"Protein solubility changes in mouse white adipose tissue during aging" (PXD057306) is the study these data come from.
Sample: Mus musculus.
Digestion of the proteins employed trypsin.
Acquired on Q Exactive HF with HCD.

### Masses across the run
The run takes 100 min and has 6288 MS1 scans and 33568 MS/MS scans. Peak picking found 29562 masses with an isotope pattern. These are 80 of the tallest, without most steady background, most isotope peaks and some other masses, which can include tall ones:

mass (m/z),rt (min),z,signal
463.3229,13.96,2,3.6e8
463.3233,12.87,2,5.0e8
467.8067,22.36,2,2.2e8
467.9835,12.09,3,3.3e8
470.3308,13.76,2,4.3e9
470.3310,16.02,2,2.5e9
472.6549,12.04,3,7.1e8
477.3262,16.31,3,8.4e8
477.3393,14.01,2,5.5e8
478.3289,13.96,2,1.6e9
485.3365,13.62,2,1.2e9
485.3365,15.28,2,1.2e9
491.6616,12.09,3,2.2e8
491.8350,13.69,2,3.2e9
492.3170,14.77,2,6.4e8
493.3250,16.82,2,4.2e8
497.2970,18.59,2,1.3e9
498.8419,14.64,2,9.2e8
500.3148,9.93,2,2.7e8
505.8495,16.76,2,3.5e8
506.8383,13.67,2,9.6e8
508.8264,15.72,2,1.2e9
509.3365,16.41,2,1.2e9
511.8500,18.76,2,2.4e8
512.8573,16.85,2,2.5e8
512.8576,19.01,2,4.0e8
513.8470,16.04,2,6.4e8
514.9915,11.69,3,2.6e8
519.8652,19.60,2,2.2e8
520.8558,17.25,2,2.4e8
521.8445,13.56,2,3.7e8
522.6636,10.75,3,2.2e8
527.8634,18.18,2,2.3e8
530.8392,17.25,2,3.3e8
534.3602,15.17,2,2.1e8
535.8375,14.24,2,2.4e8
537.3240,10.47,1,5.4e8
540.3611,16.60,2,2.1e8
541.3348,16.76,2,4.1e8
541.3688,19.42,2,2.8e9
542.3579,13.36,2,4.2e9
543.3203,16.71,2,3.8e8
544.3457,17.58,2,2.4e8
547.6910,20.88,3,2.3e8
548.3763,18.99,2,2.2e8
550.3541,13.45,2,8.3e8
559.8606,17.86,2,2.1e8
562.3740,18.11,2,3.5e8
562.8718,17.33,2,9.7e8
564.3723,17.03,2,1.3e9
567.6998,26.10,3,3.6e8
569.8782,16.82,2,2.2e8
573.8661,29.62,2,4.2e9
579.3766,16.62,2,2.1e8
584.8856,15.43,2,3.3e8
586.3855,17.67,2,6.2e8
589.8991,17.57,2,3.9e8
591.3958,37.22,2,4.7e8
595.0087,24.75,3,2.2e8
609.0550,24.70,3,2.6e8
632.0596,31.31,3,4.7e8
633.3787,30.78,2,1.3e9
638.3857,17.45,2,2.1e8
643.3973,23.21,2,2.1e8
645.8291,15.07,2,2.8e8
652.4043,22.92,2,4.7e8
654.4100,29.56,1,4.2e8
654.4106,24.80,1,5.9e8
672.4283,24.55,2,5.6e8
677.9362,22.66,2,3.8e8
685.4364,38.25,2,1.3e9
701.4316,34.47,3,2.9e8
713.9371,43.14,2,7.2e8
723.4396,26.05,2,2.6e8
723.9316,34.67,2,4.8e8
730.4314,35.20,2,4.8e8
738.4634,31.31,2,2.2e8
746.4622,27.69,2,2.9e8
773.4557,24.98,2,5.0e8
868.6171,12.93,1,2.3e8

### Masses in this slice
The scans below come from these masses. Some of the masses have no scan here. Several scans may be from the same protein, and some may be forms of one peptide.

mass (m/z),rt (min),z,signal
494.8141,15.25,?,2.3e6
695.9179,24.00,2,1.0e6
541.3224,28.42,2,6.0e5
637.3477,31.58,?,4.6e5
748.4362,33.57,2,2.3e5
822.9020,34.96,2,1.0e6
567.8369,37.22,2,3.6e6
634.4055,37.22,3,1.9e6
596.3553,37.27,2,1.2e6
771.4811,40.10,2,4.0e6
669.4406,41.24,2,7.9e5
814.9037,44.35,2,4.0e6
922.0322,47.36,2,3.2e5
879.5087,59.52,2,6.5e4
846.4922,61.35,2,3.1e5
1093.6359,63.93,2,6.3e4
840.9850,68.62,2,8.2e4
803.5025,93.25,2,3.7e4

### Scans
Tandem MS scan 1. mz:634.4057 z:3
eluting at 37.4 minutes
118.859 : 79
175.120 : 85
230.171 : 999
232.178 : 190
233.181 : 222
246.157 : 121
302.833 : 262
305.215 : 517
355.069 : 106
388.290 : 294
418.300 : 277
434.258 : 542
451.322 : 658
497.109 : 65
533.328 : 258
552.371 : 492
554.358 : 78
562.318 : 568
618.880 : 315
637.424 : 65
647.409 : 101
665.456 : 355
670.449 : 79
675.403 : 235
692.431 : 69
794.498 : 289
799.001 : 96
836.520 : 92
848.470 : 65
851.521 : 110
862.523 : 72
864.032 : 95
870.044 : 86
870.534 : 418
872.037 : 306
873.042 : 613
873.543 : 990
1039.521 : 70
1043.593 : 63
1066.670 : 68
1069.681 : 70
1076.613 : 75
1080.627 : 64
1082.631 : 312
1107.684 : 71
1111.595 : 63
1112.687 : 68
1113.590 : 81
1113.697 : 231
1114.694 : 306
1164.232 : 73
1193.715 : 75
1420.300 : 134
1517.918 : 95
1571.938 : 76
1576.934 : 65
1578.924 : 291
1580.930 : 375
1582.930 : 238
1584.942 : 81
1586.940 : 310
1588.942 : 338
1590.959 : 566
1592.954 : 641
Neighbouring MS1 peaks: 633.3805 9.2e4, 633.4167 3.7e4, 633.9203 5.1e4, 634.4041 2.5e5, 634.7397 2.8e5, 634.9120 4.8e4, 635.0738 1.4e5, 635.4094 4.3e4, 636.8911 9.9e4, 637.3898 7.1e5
What each peak is:
m/z 451.32: y1 +K[TMTpro]
m/z 552.37: y2 +T
m/z 665.46: y3 +L
m/z 794.50: y4 +E
m/z 670.45: y6^2 +LK[TMTpro]
m/z 434.26: b1 +[TMTpro]-E
m/z 562.32: b2 +Q
m/z 675.40: b3 +L
m/z 554.36: b4^2 +K[TMTpro]
m/z 618.88: b5^2 +E
m/z 647.41: a3
m/z 305.22: intact tag
First choice: [TMTpro]-EQLK[TMTpro]ELTK[TMTpro]
Reliability: 0.99
Runners-up: nothing close
Source protein: 26S proteasome regulatory subunit 10B (Psmc6, P62334)

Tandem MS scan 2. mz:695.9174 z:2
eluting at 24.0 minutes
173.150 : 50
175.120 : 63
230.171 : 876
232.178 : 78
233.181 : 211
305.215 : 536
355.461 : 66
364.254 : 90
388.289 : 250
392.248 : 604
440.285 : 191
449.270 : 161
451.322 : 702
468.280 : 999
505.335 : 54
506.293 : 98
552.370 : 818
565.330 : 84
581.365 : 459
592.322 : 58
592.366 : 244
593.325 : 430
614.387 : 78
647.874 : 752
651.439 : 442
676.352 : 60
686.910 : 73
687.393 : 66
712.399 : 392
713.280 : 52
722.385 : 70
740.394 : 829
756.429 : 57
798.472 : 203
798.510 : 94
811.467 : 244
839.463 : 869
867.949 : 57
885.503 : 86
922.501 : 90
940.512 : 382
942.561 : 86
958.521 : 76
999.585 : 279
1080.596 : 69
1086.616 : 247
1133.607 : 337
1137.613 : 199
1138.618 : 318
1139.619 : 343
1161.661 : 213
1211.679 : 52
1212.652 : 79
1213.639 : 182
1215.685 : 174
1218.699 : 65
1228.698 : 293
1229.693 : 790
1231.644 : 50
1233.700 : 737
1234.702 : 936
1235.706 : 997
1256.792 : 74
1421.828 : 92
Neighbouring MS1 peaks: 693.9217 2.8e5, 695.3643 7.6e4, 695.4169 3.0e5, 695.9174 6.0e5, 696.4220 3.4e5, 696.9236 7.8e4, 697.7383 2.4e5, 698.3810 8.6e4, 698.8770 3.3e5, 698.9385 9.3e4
What each peak is:
m/z 451.32: y1 +K[TMTpro]
m/z 552.37: y2 +T
m/z 651.44: y3 +V
m/z 798.51: y4 +F
m/z 942.56: y6 +GS
m/z 999.59: y7 +G
m/z 392.25: b1 +[TMTpro]-S
m/z 449.27: b2 +G
m/z 506.29: b3 +G
m/z 593.33: b4 +S
m/z 740.39: b5 +F
m/z 839.46: b6 +V
m/z 940.51: b7 +T
m/z 722.39: b5-H2O
m/z 922.50: b7-H2O
m/z 364.25: a1
m/z 565.33: a4
m/z 712.40: a5
m/z 811.47: a6
m/z 686.91: parent-H2O^2
m/z 305.22: intact tag
First choice: [TMTpro]-SGGSFVTK[TMTpro]
Reliability: 0.99
Runners-up: nothing close
Source protein: Receptor-type tyrosine-protein phosphatase C (Ptprc, P06800)

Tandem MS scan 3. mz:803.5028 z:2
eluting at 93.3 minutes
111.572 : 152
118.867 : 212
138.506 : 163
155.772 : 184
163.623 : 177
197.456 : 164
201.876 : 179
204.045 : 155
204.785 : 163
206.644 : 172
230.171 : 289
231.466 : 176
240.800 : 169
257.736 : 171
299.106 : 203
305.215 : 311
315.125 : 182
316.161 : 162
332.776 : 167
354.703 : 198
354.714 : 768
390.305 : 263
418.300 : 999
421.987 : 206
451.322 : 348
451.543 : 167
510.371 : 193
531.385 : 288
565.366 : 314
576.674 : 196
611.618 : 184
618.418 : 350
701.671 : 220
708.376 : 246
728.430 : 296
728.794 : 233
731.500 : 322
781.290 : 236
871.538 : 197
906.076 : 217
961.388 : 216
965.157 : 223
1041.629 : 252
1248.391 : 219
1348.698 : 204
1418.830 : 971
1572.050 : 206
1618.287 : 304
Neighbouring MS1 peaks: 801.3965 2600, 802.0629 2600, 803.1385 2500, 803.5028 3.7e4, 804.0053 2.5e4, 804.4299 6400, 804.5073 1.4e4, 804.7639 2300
What each peak is:
m/z 451.32: y1 +K[TMTpro]
m/z 565.37: y2 +N
m/z 728.43: y3 +Y
m/z 418.30: b1 +[TMTpro]-L
m/z 531.39: b2 +L
m/z 618.42: b3 +S
m/z 731.50: b4 +L
m/z 1041.63: b6 +FY
m/z 390.31: a1
m/z 305.22: intact tag
First choice: [TMTpro]-LLSLFYNK[TMTpro]
Reliability: 0.99
Runners-up: nothing close
Source protein: Transmembrane protein 135 (Tmem135, Q9CYV5)

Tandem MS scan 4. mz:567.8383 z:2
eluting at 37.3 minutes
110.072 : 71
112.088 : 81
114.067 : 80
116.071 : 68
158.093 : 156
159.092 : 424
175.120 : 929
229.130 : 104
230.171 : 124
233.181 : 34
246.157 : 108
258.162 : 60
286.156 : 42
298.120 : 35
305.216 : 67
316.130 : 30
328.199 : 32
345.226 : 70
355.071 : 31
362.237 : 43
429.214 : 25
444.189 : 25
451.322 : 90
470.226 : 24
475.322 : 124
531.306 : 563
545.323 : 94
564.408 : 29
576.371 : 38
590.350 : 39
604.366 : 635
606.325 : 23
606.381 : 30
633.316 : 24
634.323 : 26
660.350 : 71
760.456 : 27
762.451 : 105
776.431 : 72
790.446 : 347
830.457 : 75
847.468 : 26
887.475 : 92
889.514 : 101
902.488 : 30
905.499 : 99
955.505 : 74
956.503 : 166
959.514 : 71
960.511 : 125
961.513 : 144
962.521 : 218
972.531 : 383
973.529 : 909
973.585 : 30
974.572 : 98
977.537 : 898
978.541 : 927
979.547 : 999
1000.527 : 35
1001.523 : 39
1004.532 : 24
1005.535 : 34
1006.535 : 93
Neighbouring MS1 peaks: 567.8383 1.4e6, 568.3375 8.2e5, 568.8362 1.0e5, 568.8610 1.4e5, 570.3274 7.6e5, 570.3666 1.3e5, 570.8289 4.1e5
What each peak is:
m/z 175.12: y1 +R
m/z 246.16: y2 +A
m/z 345.23: y3 +V
m/z 531.31: y4 +W
m/z 660.35: y5 +E
m/z 362.24: b1 +[TMTpro]-G
m/z 475.32: b2 +L
m/z 604.37: b3 +E
m/z 790.45: b4 +W
m/z 889.51: b5 +V
m/z 158.09: y1-NH3
m/z 229.13: y2-NH3
m/z 328.20: y3-NH3
m/z 576.37: a3
m/z 762.45: a4
m/z 429.21: int(LEW)
m/z 112.09: imm(R-NH3)
m/z 159.09: imm(W)
m/z 305.22: intact tag
First choice: [TMTpro]-GLEWVAR
Reliability: 0.99
Runners-up: nothing close
Source protein: Igh protein (Igh, Q66K04)

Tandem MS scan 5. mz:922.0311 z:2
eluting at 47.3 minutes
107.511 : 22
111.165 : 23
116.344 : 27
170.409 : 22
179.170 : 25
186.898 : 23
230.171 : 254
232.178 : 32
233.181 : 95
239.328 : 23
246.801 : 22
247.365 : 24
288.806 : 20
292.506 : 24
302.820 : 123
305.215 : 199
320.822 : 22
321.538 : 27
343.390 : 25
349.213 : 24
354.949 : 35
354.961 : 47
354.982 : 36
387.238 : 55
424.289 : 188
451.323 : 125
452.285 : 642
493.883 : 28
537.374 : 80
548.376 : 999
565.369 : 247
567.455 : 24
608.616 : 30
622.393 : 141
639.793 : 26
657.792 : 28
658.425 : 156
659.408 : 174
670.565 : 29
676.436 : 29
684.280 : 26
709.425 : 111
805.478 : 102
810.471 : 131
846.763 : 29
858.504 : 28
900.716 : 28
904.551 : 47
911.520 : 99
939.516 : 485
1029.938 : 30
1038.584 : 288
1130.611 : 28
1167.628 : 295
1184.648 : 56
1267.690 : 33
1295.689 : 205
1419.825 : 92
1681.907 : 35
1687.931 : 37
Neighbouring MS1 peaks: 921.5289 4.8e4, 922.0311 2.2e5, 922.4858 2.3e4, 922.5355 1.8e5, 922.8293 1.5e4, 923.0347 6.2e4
What each peak is:
m/z 451.32: y1 +K[TMTpro]
m/z 548.38: y2 +P
m/z 676.44: y3 +Q
m/z 805.48: y4 +E
m/z 904.55: y5 +V
m/z 452.29: b1 +[TMTpro]-F
m/z 565.37: b2 +L
m/z 622.39: b3 +G
m/z 709.43: b4 +S
m/z 810.47: b5 +T
m/z 939.52: b6 +E
m/z 1038.58: b7 +V
m/z 1167.63: b8 +E
m/z 1295.69: b9 +Q
m/z 658.43: y3-H2O
m/z 659.41: y3-NH3
m/z 424.29: a1
m/z 537.37: a2
m/z 911.52: a6
m/z 1267.69: a9
m/z 305.22: intact tag
First choice: [TMTpro]-FLGSTEVEQPK[TMTpro]
Reliability: 0.99
Runners-up: nothing close
Source protein: PTB domain-containing engulfment adapter protein 1 (Gulp1, Q8K2A1)

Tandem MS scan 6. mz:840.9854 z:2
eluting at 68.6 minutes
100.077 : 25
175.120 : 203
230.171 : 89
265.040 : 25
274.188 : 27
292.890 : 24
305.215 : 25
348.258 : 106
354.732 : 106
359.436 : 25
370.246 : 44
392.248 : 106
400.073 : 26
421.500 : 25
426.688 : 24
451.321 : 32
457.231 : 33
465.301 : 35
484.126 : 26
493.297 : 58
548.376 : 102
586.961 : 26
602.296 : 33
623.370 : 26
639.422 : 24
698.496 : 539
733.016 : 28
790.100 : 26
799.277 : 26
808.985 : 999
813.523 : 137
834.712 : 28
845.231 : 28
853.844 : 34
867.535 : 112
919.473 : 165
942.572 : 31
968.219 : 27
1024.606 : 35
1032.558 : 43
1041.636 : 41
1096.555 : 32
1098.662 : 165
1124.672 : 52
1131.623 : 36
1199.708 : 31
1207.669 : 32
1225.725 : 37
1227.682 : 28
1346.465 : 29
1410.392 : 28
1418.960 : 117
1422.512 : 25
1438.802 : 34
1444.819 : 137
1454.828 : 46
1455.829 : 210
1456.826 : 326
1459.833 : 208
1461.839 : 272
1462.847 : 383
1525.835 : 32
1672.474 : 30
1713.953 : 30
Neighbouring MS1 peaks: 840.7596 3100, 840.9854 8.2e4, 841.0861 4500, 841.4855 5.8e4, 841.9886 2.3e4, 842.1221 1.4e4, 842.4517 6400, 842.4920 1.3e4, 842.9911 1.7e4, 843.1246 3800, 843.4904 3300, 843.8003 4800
What each peak is:
m/z 175.12: y1 +R
m/z 274.19: y2 +V
m/z 698.50: y6
m/z 813.52: y7 +D
m/z 942.57: y8 +E
m/z 1041.64: y9 +V
m/z 392.25: b1 +[TMTpro]-S
m/z 493.30: b2 +T
m/z 1096.56: b7
m/z 370.25: y3-NH3
m/z 1024.61: y9-NH3
m/z 1124.67: y10-CH4SO
m/z 1225.73: y11-CH4SO
m/z 919.47: b6-CH4SO
m/z 1032.56: b7-CH4SO
m/z 1131.62: b8-CH4SO
m/z 465.30: a2
m/z 808.99: parent-CH4SO^2
m/z 457.23: int(VEDL)
m/z 305.22: intact tag
First choice: [TMTpro]-STM[Oxidation]VEDLVVLVR
Reliability: 0.99
Runners-up: nothing close
Source protein: Complement component C8 beta chain (C8b, Q8BH35)

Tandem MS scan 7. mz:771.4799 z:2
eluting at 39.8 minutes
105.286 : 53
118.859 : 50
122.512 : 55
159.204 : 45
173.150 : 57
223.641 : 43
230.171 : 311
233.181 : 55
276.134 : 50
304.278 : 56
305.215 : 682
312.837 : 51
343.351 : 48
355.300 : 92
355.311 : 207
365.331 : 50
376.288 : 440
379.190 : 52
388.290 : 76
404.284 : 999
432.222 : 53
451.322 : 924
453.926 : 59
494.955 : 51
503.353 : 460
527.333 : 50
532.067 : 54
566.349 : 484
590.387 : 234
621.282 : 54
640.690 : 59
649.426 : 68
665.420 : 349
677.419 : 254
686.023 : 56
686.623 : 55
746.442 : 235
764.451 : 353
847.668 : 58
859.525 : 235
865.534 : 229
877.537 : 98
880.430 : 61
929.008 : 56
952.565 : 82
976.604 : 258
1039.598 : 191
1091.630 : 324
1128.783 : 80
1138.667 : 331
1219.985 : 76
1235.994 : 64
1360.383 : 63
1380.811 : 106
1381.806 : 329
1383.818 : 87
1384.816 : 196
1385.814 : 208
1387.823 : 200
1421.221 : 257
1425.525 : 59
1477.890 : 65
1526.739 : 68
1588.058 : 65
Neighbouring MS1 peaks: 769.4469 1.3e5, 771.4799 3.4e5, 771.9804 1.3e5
What each peak is:
m/z 451.32: y1 +K[TMTpro]
m/z 566.35: y2 +D
m/z 665.42: y3 +V
m/z 865.53: y5 +SI
m/z 952.57: y6 +S
m/z 1039.60: y7 +S
m/z 1138.67: y8 +V
m/z 404.28: b1 +[TMTpro]-V
m/z 503.35: b2 +V
m/z 590.39: b3 +S
m/z 677.42: b4 +S
m/z 764.45: b5 +S
m/z 877.54: b6 +I
m/z 976.60: b7 +V
m/z 1091.63: b8 +D
m/z 746.44: b5-H2O
m/z 859.53: b6-H2O
m/z 376.29: a1
m/z 649.43: a4
m/z 305.22: intact tag
First choice: [TMTpro]-VVSSSIVDK[TMTpro]
Reliability: 0.99
Runners-up: nothing close
Source protein: 26S proteasome regulatory subunit 10B (Psmc6, P62334)

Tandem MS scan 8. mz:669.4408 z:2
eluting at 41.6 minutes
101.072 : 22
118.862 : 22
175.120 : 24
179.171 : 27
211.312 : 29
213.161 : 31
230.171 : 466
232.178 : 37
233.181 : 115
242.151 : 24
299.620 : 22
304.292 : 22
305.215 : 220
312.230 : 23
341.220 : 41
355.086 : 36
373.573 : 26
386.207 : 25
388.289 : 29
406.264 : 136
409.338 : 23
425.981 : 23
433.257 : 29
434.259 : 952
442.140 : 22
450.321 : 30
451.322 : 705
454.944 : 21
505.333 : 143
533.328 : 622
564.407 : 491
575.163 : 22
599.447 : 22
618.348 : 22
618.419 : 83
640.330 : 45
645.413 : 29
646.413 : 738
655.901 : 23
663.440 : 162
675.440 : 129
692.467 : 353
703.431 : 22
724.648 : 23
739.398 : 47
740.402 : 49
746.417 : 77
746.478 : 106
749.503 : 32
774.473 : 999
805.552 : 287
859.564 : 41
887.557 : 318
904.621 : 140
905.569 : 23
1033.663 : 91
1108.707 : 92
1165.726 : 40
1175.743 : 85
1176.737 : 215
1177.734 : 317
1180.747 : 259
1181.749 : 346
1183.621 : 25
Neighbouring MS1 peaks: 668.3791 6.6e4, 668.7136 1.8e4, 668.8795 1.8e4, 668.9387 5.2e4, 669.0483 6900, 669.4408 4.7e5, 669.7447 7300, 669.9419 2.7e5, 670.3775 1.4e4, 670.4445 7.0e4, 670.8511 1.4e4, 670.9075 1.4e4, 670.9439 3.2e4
What each peak is:
m/z 451.32: y1 +K[TMTpro]
m/z 564.41: y2 +L
m/z 692.47: y4 +GA
m/z 805.55: y5 +I
m/z 904.62: y6 +V
m/z 434.26: b1 +[TMTpro]-E
m/z 533.33: b2 +V
m/z 646.41: b3 +I
m/z 703.43: b4 +G
m/z 774.47: b5 +A
m/z 887.56: b6 +L
m/z 675.44: y4-NH3
m/z 406.26: a1
m/z 505.33: a2
m/z 618.42: a3
m/z 746.48: a5
m/z 859.56: a6
m/z 213.16: int(VI)
m/z 242.15: int(IGA)
m/z 341.22: int(VIGA)
m/z 305.22: intact tag
First choice: [TMTpro]-EVIGALK[TMTpro]
Reliability: 0.50
Runners-up: [TMTpro]-EVLGALK[TMTpro] (confidence 0.50)
Mass alone cannot separate the I and L versions.
Source protein: Olfactory receptor (Or10p1, Q8VGJ1)

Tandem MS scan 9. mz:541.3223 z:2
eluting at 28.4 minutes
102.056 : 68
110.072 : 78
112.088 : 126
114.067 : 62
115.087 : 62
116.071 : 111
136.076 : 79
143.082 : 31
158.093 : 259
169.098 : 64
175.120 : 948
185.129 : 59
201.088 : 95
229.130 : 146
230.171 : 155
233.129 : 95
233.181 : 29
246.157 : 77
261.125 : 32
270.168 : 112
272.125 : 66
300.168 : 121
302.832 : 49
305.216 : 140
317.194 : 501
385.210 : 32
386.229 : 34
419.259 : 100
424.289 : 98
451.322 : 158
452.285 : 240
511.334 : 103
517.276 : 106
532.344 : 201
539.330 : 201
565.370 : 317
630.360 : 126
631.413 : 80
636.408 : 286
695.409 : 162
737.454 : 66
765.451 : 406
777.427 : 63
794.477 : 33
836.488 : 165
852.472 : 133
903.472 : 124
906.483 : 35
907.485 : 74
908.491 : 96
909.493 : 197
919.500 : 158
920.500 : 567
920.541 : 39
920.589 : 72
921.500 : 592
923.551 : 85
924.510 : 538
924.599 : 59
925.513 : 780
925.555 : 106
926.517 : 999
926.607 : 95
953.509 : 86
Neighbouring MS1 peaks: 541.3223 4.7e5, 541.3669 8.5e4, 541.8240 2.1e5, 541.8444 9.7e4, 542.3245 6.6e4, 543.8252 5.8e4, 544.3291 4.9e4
What each peak is:
m/z 175.12: y1 +R
m/z 246.16: y2 +A
m/z 317.19: y3 +A
m/z 517.28: y5 +AE
m/z 630.36: y6 +L
m/z 452.29: b1 +[TMTpro]-F
m/z 565.37: b2 +L
m/z 636.41: b3 +A
m/z 765.45: b4 +E
m/z 836.49: b5 +A
m/z 158.09: y1-NH3
m/z 229.13: y2-NH3
m/z 300.17: y3-NH3
m/z 424.29: a1
m/z 737.45: a4
m/z 272.13: int(AEA)
m/z 385.21: int(LAEA)
m/z 102.06: imm(E)
m/z 112.09: imm(R-NH3)
m/z 305.22: intact tag
First choice: [TMTpro]-FLAEAAR
Reliability: 0.98
Runners-up: nothing close
Source protein: E3 ubiquitin-protein ligase HECTD3 (Hectd3, Q3U487)

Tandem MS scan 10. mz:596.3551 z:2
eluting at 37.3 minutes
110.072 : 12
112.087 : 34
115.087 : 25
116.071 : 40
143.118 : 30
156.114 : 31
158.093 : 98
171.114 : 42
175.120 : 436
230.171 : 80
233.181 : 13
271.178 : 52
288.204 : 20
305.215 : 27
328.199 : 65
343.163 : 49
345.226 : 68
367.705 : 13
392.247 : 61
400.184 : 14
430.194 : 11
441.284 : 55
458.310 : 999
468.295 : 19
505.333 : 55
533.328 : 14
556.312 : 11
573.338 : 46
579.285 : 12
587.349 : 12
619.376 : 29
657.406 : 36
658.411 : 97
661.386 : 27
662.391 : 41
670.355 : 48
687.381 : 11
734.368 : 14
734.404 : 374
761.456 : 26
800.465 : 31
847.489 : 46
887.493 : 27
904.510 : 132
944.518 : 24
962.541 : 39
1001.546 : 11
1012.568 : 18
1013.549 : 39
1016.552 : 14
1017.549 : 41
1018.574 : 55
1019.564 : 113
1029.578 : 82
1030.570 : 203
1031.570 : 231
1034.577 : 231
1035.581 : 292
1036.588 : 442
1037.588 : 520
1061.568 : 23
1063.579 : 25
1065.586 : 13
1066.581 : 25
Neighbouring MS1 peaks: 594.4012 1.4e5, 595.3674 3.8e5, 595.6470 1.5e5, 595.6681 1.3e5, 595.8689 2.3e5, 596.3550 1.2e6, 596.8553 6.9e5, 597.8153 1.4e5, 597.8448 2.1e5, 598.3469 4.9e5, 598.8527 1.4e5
What each peak is:
m/z 175.12: y1 +R
m/z 288.20: y2 +L
m/z 345.23: y3 +G
m/z 458.31: y4 +L
m/z 573.34: y5 +D
m/z 687.38: y6 +N
m/z 800.47: y7 +L
m/z 392.25: b1 +[TMTpro]-S
m/z 505.33: b2 +L
m/z 619.38: b3 +N
m/z 734.40: b4 +D
m/z 847.49: b5 +L
m/z 904.51: b6 +G
m/z 158.09: y1-NH3
m/z 271.18: y2-NH3
m/z 328.20: y3-NH3
m/z 441.28: y4-NH3
m/z 556.31: y5-NH3
m/z 670.36: y6-NH3
m/z 587.35: parent-H2O^2
m/z 143.12: int(LG-CO)
m/z 171.11: int(LG)
m/z 343.16: int(LND)
m/z 400.18: int(NDLG)
m/z 112.09: imm(R-NH3)
m/z 305.22: intact tag
First choice: [TMTpro]-SLNDLGLR
Reliability: 0.90
Runners-up: nothing close
Source protein: Cordon-bleu protein-like 1 (Cobll1, Q3UMF0)

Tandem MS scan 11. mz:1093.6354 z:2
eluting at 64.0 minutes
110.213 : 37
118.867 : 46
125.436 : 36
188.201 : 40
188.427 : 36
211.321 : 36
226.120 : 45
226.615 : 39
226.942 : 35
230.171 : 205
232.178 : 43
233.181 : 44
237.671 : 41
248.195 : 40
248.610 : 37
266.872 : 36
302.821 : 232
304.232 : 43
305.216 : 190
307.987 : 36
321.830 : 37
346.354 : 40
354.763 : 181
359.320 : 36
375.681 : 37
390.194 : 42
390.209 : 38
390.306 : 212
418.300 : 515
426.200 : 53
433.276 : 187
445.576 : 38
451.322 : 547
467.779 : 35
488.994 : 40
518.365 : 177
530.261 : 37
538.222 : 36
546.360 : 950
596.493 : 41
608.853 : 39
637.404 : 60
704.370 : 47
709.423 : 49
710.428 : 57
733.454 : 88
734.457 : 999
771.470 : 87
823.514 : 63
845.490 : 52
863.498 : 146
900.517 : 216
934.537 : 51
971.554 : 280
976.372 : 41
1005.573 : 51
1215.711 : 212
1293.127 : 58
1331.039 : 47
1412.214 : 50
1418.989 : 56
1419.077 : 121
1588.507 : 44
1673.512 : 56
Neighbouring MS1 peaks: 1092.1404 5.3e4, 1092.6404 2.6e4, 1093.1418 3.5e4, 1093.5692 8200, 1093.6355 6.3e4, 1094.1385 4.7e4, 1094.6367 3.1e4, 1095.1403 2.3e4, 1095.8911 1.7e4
What each peak is:
m/z 451.32: y1 +K[TMTpro]
m/z 637.40: y2 +W
m/z 734.46: y3 +P
m/z 863.50: y4 +E
m/z 934.54: y5 +A
m/z 1005.57: y6 +A
m/z 1215.71: y8 +PL
m/z 418.30: b1 +[TMTpro]-L
m/z 546.36: b2 +Q
m/z 771.47: b4 +PQ
m/z 900.52: b5 +E
m/z 971.55: b6 +A
m/z 845.49: y4-H2O
m/z 390.31: a1
m/z 518.37: a2
m/z 226.12: int(QP)
m/z 426.20: int(PQEA)
m/z 305.22: intact tag
First choice: [TMTpro]-LQPQEAPLAAEPWK[TMTpro]
Reliability: 0.99
Runners-up: nothing close
Source protein: NF-kappa-B inhibitor alpha (Nfkbia, Q9Z1E3)

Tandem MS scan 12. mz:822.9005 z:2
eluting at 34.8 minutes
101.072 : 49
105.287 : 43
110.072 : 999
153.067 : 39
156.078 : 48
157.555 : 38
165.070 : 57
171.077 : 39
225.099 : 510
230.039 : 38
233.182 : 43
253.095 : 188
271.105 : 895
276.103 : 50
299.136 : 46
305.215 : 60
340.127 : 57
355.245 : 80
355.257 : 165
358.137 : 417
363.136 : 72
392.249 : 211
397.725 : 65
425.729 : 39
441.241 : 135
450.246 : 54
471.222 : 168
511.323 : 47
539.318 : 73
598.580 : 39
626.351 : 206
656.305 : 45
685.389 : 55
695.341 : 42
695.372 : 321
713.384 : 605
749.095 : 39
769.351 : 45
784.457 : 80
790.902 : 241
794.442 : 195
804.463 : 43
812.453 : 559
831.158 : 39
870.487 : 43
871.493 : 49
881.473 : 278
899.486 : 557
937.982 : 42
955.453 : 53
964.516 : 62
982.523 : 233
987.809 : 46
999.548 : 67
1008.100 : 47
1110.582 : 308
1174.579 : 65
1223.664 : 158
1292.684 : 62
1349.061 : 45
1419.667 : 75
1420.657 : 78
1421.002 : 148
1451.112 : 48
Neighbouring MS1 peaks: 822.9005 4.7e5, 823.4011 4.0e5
What each peak is:
m/z 271.11: y2 +HD
m/z 358.14: y3 +S
m/z 471.22: y4 +L
m/z 392.25: b1 +[TMTpro]-S
m/z 539.32: b2 +F
m/z 626.35: b3 +S
m/z 713.38: b4 +S
m/z 812.45: b5 +V
m/z 899.49: b6 +S
m/z 1174.58: b8 +M[Oxidation]Q
m/z 253.10: y2-H2O
m/z 340.13: y3-H2O
m/z 769.35: y7-CH4SO
m/z 955.45: y9-CH4SO
m/z 695.37: b4-H2O
m/z 794.44: b5-H2O
m/z 881.47: b6-H2O
m/z 982.52: b7-CH4SO
m/z 1110.58: b8-CH4SO
m/z 1223.66: b9-CH4SO
m/z 511.32: a2
m/z 685.39: a4
m/z 784.46: a5
m/z 871.49: a6
m/z 790.90: parent-CH4SO^2
m/z 225.10: int(SH)
m/z 276.10: int(M[Oxidation]Q)
m/z 363.14: int(SM[Oxidation]Q)
m/z 101.07: imm(Q)
m/z 110.07: imm(H)
m/z 305.22: intact tag
First choice: [TMTpro]-SFSSVSM[Oxidation]QLSHD
Reliability: 0.99
Runners-up: nothing close
Source protein: Caveolin-2 (Cav2, Q9WVC3)

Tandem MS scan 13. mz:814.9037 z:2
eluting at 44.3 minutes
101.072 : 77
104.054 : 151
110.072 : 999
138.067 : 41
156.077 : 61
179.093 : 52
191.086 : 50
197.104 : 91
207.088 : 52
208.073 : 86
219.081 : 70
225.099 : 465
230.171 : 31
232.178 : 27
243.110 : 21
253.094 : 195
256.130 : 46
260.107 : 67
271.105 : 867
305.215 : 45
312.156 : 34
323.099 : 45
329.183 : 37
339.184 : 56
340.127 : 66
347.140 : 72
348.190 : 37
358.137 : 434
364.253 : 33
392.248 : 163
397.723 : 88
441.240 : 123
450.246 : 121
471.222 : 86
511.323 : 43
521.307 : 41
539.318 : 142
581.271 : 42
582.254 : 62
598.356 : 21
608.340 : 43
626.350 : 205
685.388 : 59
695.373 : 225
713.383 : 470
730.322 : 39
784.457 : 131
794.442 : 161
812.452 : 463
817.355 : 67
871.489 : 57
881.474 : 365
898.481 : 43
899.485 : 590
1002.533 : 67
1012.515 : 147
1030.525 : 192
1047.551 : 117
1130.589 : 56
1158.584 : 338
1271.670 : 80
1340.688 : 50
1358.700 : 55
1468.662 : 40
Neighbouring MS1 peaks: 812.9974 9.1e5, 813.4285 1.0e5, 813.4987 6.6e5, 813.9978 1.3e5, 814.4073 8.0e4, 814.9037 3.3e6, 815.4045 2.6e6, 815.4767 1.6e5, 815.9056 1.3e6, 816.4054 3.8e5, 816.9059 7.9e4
Relative to scan 12, this peptide measures about 15.99 Da lighter. The peaks in common include scan 12's b2, b3, b4, b5, b6, y2, y3 and y4. Shifted by that mass: that scan's b8 to 1158.58.
What each peak is:
m/z 271.11: y2 +HD
m/z 358.14: y3 +S
m/z 471.22: y4 +L
m/z 730.32: y6 +MQ
m/z 817.36: y7 +S
m/z 392.25: b1 +[TMTpro]-S
m/z 539.32: b2 +F
m/z 626.35: b3 +S
m/z 713.38: b4 +S
m/z 812.45: b5 +V
m/z 899.49: b6 +S
m/z 1030.53: b7 +M
m/z 1158.58: b8 +Q
m/z 1271.67: b9 +L
m/z 1358.70: b10 +S
m/z 253.09: y2-H2O
m/z 340.13: y3-H2O
m/z 581.27: y5-H2O
m/z 582.25: y5-NH3
m/z 521.31: b2-H2O
m/z 608.34: b3-H2O
m/z 695.37: b4-H2O
m/z 794.44: b5-H2O
m/z 881.47: b6-H2O
m/z 1012.52: b7-H2O
m/z 1340.69: b10-H2O
m/z 364.25: a1
m/z 511.32: a2
m/z 598.36: a3
m/z 685.39: a4
m/z 784.46: a5
m/z 871.49: a6
m/z 1002.53: a7
m/z 1130.59: a8
m/z 191.09: int(SM-CO)
m/z 197.10: int(SH-CO)
m/z 207.09: int(SH-H2O)
m/z 219.08: int(SM)
m/z 225.10: int(SH)
m/z 260.11: int(MQ)
m/z 329.18: int(QLS)
m/z 347.14: int(SMQ)
m/z 101.07: imm(Q)
m/z 104.05: imm(M)
m/z 110.07: imm(H)
m/z 305.22: intact tag
First choice: [TMTpro]-SFSSVSMQLSHD
Reliability: 0.99
Runners-up: nothing close
Source protein: Caveolin-2 (Cav2, Q9WVC3)

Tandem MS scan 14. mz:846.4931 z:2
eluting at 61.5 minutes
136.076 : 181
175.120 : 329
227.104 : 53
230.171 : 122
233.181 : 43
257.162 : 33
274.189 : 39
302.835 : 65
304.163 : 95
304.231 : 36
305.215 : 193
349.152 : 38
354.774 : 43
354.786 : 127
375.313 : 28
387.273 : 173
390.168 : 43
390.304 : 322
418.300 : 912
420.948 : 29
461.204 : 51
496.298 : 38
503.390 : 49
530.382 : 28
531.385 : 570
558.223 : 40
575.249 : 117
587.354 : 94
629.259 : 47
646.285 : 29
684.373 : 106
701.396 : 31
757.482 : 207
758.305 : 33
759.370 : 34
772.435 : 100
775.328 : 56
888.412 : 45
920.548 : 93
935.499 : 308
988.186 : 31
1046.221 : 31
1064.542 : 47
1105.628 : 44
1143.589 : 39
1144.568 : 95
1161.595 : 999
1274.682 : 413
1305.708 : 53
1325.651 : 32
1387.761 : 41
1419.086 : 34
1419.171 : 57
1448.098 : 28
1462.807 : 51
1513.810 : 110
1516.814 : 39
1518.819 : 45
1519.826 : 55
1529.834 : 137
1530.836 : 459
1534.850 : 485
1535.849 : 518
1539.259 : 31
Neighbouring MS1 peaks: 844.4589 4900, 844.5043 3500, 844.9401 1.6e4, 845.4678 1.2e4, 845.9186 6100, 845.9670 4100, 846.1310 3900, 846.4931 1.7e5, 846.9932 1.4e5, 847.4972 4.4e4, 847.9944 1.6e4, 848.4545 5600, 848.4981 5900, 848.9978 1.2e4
What each peak is:
m/z 175.12: y1 +R
m/z 274.19: y2 +V
m/z 387.27: y3 +I
m/z 587.35: y5 +AE
m/z 701.40: y6 +N
m/z 772.44: y7 +A
m/z 935.50: y8 +Y
m/z 1064.54: y9 +E
m/z 1161.60: y10 +P
m/z 1274.68: y11 +L
m/z 418.30: b1 +[TMTpro]-L
m/z 531.39: b2 +L
m/z 757.48: b4 +PE
m/z 920.55: b5 +Y
m/z 1105.63: b7 +AN
m/z 1305.71: b9 +AE
m/z 257.16: y2-NH3
m/z 684.37: y6-NH3
m/z 1143.59: y10-H2O
m/z 1144.57: y10-NH3
m/z 390.30: a1
m/z 503.39: a2
m/z 227.10: int(PE)
m/z 349.15: int(YAN)
m/z 390.17: int(PEY)
m/z 461.20: int(PEYA)
m/z 575.25: int(PEYAN)
m/z 646.29: int(PEYANA)
m/z 136.08: imm(Y)
m/z 305.22: intact tag
First choice: [TMTpro]-LLPEYANAEIVR
Reliability: 0.99
Runners-up: nothing close
Source protein: MYG1 exonuclease (Myg1, Q9JK81)

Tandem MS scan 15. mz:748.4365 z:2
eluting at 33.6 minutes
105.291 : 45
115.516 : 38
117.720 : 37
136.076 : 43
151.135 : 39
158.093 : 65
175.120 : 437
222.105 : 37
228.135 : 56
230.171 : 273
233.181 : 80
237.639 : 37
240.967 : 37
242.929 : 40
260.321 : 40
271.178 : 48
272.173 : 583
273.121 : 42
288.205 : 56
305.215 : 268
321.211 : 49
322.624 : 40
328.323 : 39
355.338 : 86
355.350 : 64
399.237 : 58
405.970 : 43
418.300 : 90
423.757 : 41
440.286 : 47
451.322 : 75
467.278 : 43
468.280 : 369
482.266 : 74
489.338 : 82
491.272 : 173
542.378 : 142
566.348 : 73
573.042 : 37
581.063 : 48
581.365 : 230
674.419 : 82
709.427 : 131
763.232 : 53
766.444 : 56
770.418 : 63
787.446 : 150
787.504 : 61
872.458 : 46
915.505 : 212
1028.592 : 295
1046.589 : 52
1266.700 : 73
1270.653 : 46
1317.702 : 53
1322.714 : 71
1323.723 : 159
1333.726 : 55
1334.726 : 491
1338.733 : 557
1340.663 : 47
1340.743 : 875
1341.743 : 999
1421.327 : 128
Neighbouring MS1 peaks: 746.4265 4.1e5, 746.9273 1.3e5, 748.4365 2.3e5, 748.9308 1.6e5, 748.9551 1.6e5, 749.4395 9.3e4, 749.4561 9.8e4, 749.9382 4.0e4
What each peak is:
m/z 175.12: y1 +R
m/z 288.21: y2 +L
m/z 787.45: y7
m/z 915.51: y8 +Q
m/z 1028.59: y9 +L
m/z 468.28: b1 +[TMTpro]-Y
m/z 581.37: b2 +L
m/z 709.43: b3 +Q
m/z 766.44: b4 +G
m/z 158.09: y1-NH3
m/z 271.18: y2-NH3
m/z 399.24: y3-NH3
m/z 770.42: y7-NH3
m/z 440.29: a1
m/z 273.12: int(GNT)
m/z 136.08: imm(Y)
m/z 305.22: intact tag
First choice: [TMTpro]-YLQGNTVQLR
Reliability: 0.99
Runners-up: nothing close
Source protein: Vasorin (Vasn, Q9CZT5)

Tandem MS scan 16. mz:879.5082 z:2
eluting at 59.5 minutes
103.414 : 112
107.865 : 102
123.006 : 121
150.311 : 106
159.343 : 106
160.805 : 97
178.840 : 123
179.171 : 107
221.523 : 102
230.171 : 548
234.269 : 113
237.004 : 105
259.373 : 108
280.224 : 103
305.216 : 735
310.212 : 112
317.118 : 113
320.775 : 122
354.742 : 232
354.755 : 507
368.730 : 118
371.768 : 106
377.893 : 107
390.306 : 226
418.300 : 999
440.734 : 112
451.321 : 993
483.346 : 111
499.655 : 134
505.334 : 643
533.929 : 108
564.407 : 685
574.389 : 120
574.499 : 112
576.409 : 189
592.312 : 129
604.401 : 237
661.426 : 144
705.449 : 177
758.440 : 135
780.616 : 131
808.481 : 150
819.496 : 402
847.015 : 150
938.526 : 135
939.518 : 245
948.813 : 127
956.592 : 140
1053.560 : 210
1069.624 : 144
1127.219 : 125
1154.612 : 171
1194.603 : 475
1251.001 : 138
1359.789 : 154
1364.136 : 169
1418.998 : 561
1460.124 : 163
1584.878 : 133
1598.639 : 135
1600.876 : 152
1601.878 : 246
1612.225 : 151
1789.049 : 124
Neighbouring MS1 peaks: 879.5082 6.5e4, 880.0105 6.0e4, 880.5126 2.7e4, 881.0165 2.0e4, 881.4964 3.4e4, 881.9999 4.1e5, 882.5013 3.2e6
What each peak is:
m/z 451.32: y1 +K[TMTpro]
m/z 564.41: y2 +L
m/z 808.48: y4 +ED
m/z 939.52: y5 +M
m/z 1053.56: y6 +N
m/z 1154.61: y7 +T
m/z 418.30: b1 +[TMTpro]-L
m/z 505.33: b2 +S
m/z 604.40: b3 +V
m/z 705.45: b4 +T
m/z 819.50: b5 +N
m/z 1194.60: b8 +MED
m/z 661.43: y3-H2O
m/z 390.31: a1
m/z 576.41: a3
m/z 305.22: intact tag
First choice: [TMTpro]-LSVTNMEDLK[TMTpro]
Reliability: 0.99
Runners-up: nothing close
Source protein: Diacylglycerol lipase-beta (Daglb, Q91WC9)

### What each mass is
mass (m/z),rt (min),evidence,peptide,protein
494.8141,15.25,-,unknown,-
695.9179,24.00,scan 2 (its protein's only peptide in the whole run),[TMTpro]-SGGSFVTK[TMTpro],Ptprc (rests on one peptide)
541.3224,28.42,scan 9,[TMTpro]-FLAEAAR,Hectd3
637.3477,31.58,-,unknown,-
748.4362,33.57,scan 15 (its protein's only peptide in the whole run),[TMTpro]-YLQGNTVQLR,Vasn (rests on one peptide)
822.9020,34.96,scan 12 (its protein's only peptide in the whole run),[TMTpro]-SFSSVSM[Oxidation]QLSHD,Cav2 (rests on one peptide)
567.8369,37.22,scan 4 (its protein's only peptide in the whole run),[TMTpro]-GLEWVAR,Igh (rests on one peptide)
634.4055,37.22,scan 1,[TMTpro]-EQLK[TMTpro]ELTK[TMTpro],Psmc6
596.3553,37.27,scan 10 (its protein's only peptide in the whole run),[TMTpro]-SLNDLGLR,Cobll1 (rests on one peptide)
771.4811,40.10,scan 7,[TMTpro]-VVSSSIVDK[TMTpro],Psmc6
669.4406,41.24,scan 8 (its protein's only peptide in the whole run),[TMTpro]-EVIGALK[TMTpro] (I or L uncertain),Or10p1 (rests on one peptide)
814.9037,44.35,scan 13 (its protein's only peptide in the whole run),[TMTpro]-SFSSVSMQLSHD,Cav2 (rests on one peptide)
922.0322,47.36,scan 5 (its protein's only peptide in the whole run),[TMTpro]-FLGSTEVEQPK[TMTpro],Gulp1 (rests on one peptide)
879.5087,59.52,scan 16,[TMTpro]-LSVTNMEDLK[TMTpro],Daglb
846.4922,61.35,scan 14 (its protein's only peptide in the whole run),[TMTpro]-LLPEYANAEIVR,Myg1 (rests on one peptide)
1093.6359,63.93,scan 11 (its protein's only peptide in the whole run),[TMTpro]-LQPQEAPLAAEPWK[TMTpro],Nfkbia (rests on one peptide)
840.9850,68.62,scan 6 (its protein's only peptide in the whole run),[TMTpro]-STM[Oxidation]VEDLVVLVR,C8b (rests on one peptide)
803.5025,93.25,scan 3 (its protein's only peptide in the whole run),[TMTpro]-LLSLFYNK[TMTpro],Tmem135 (rests on one peptide)

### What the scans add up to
- Scans 1 and 7: 2 peptides of 26S proteasome regulatory subunit 10B (Psmc6, P62334). These scans cover residues 31-38 and 198-206 of its 389 residues.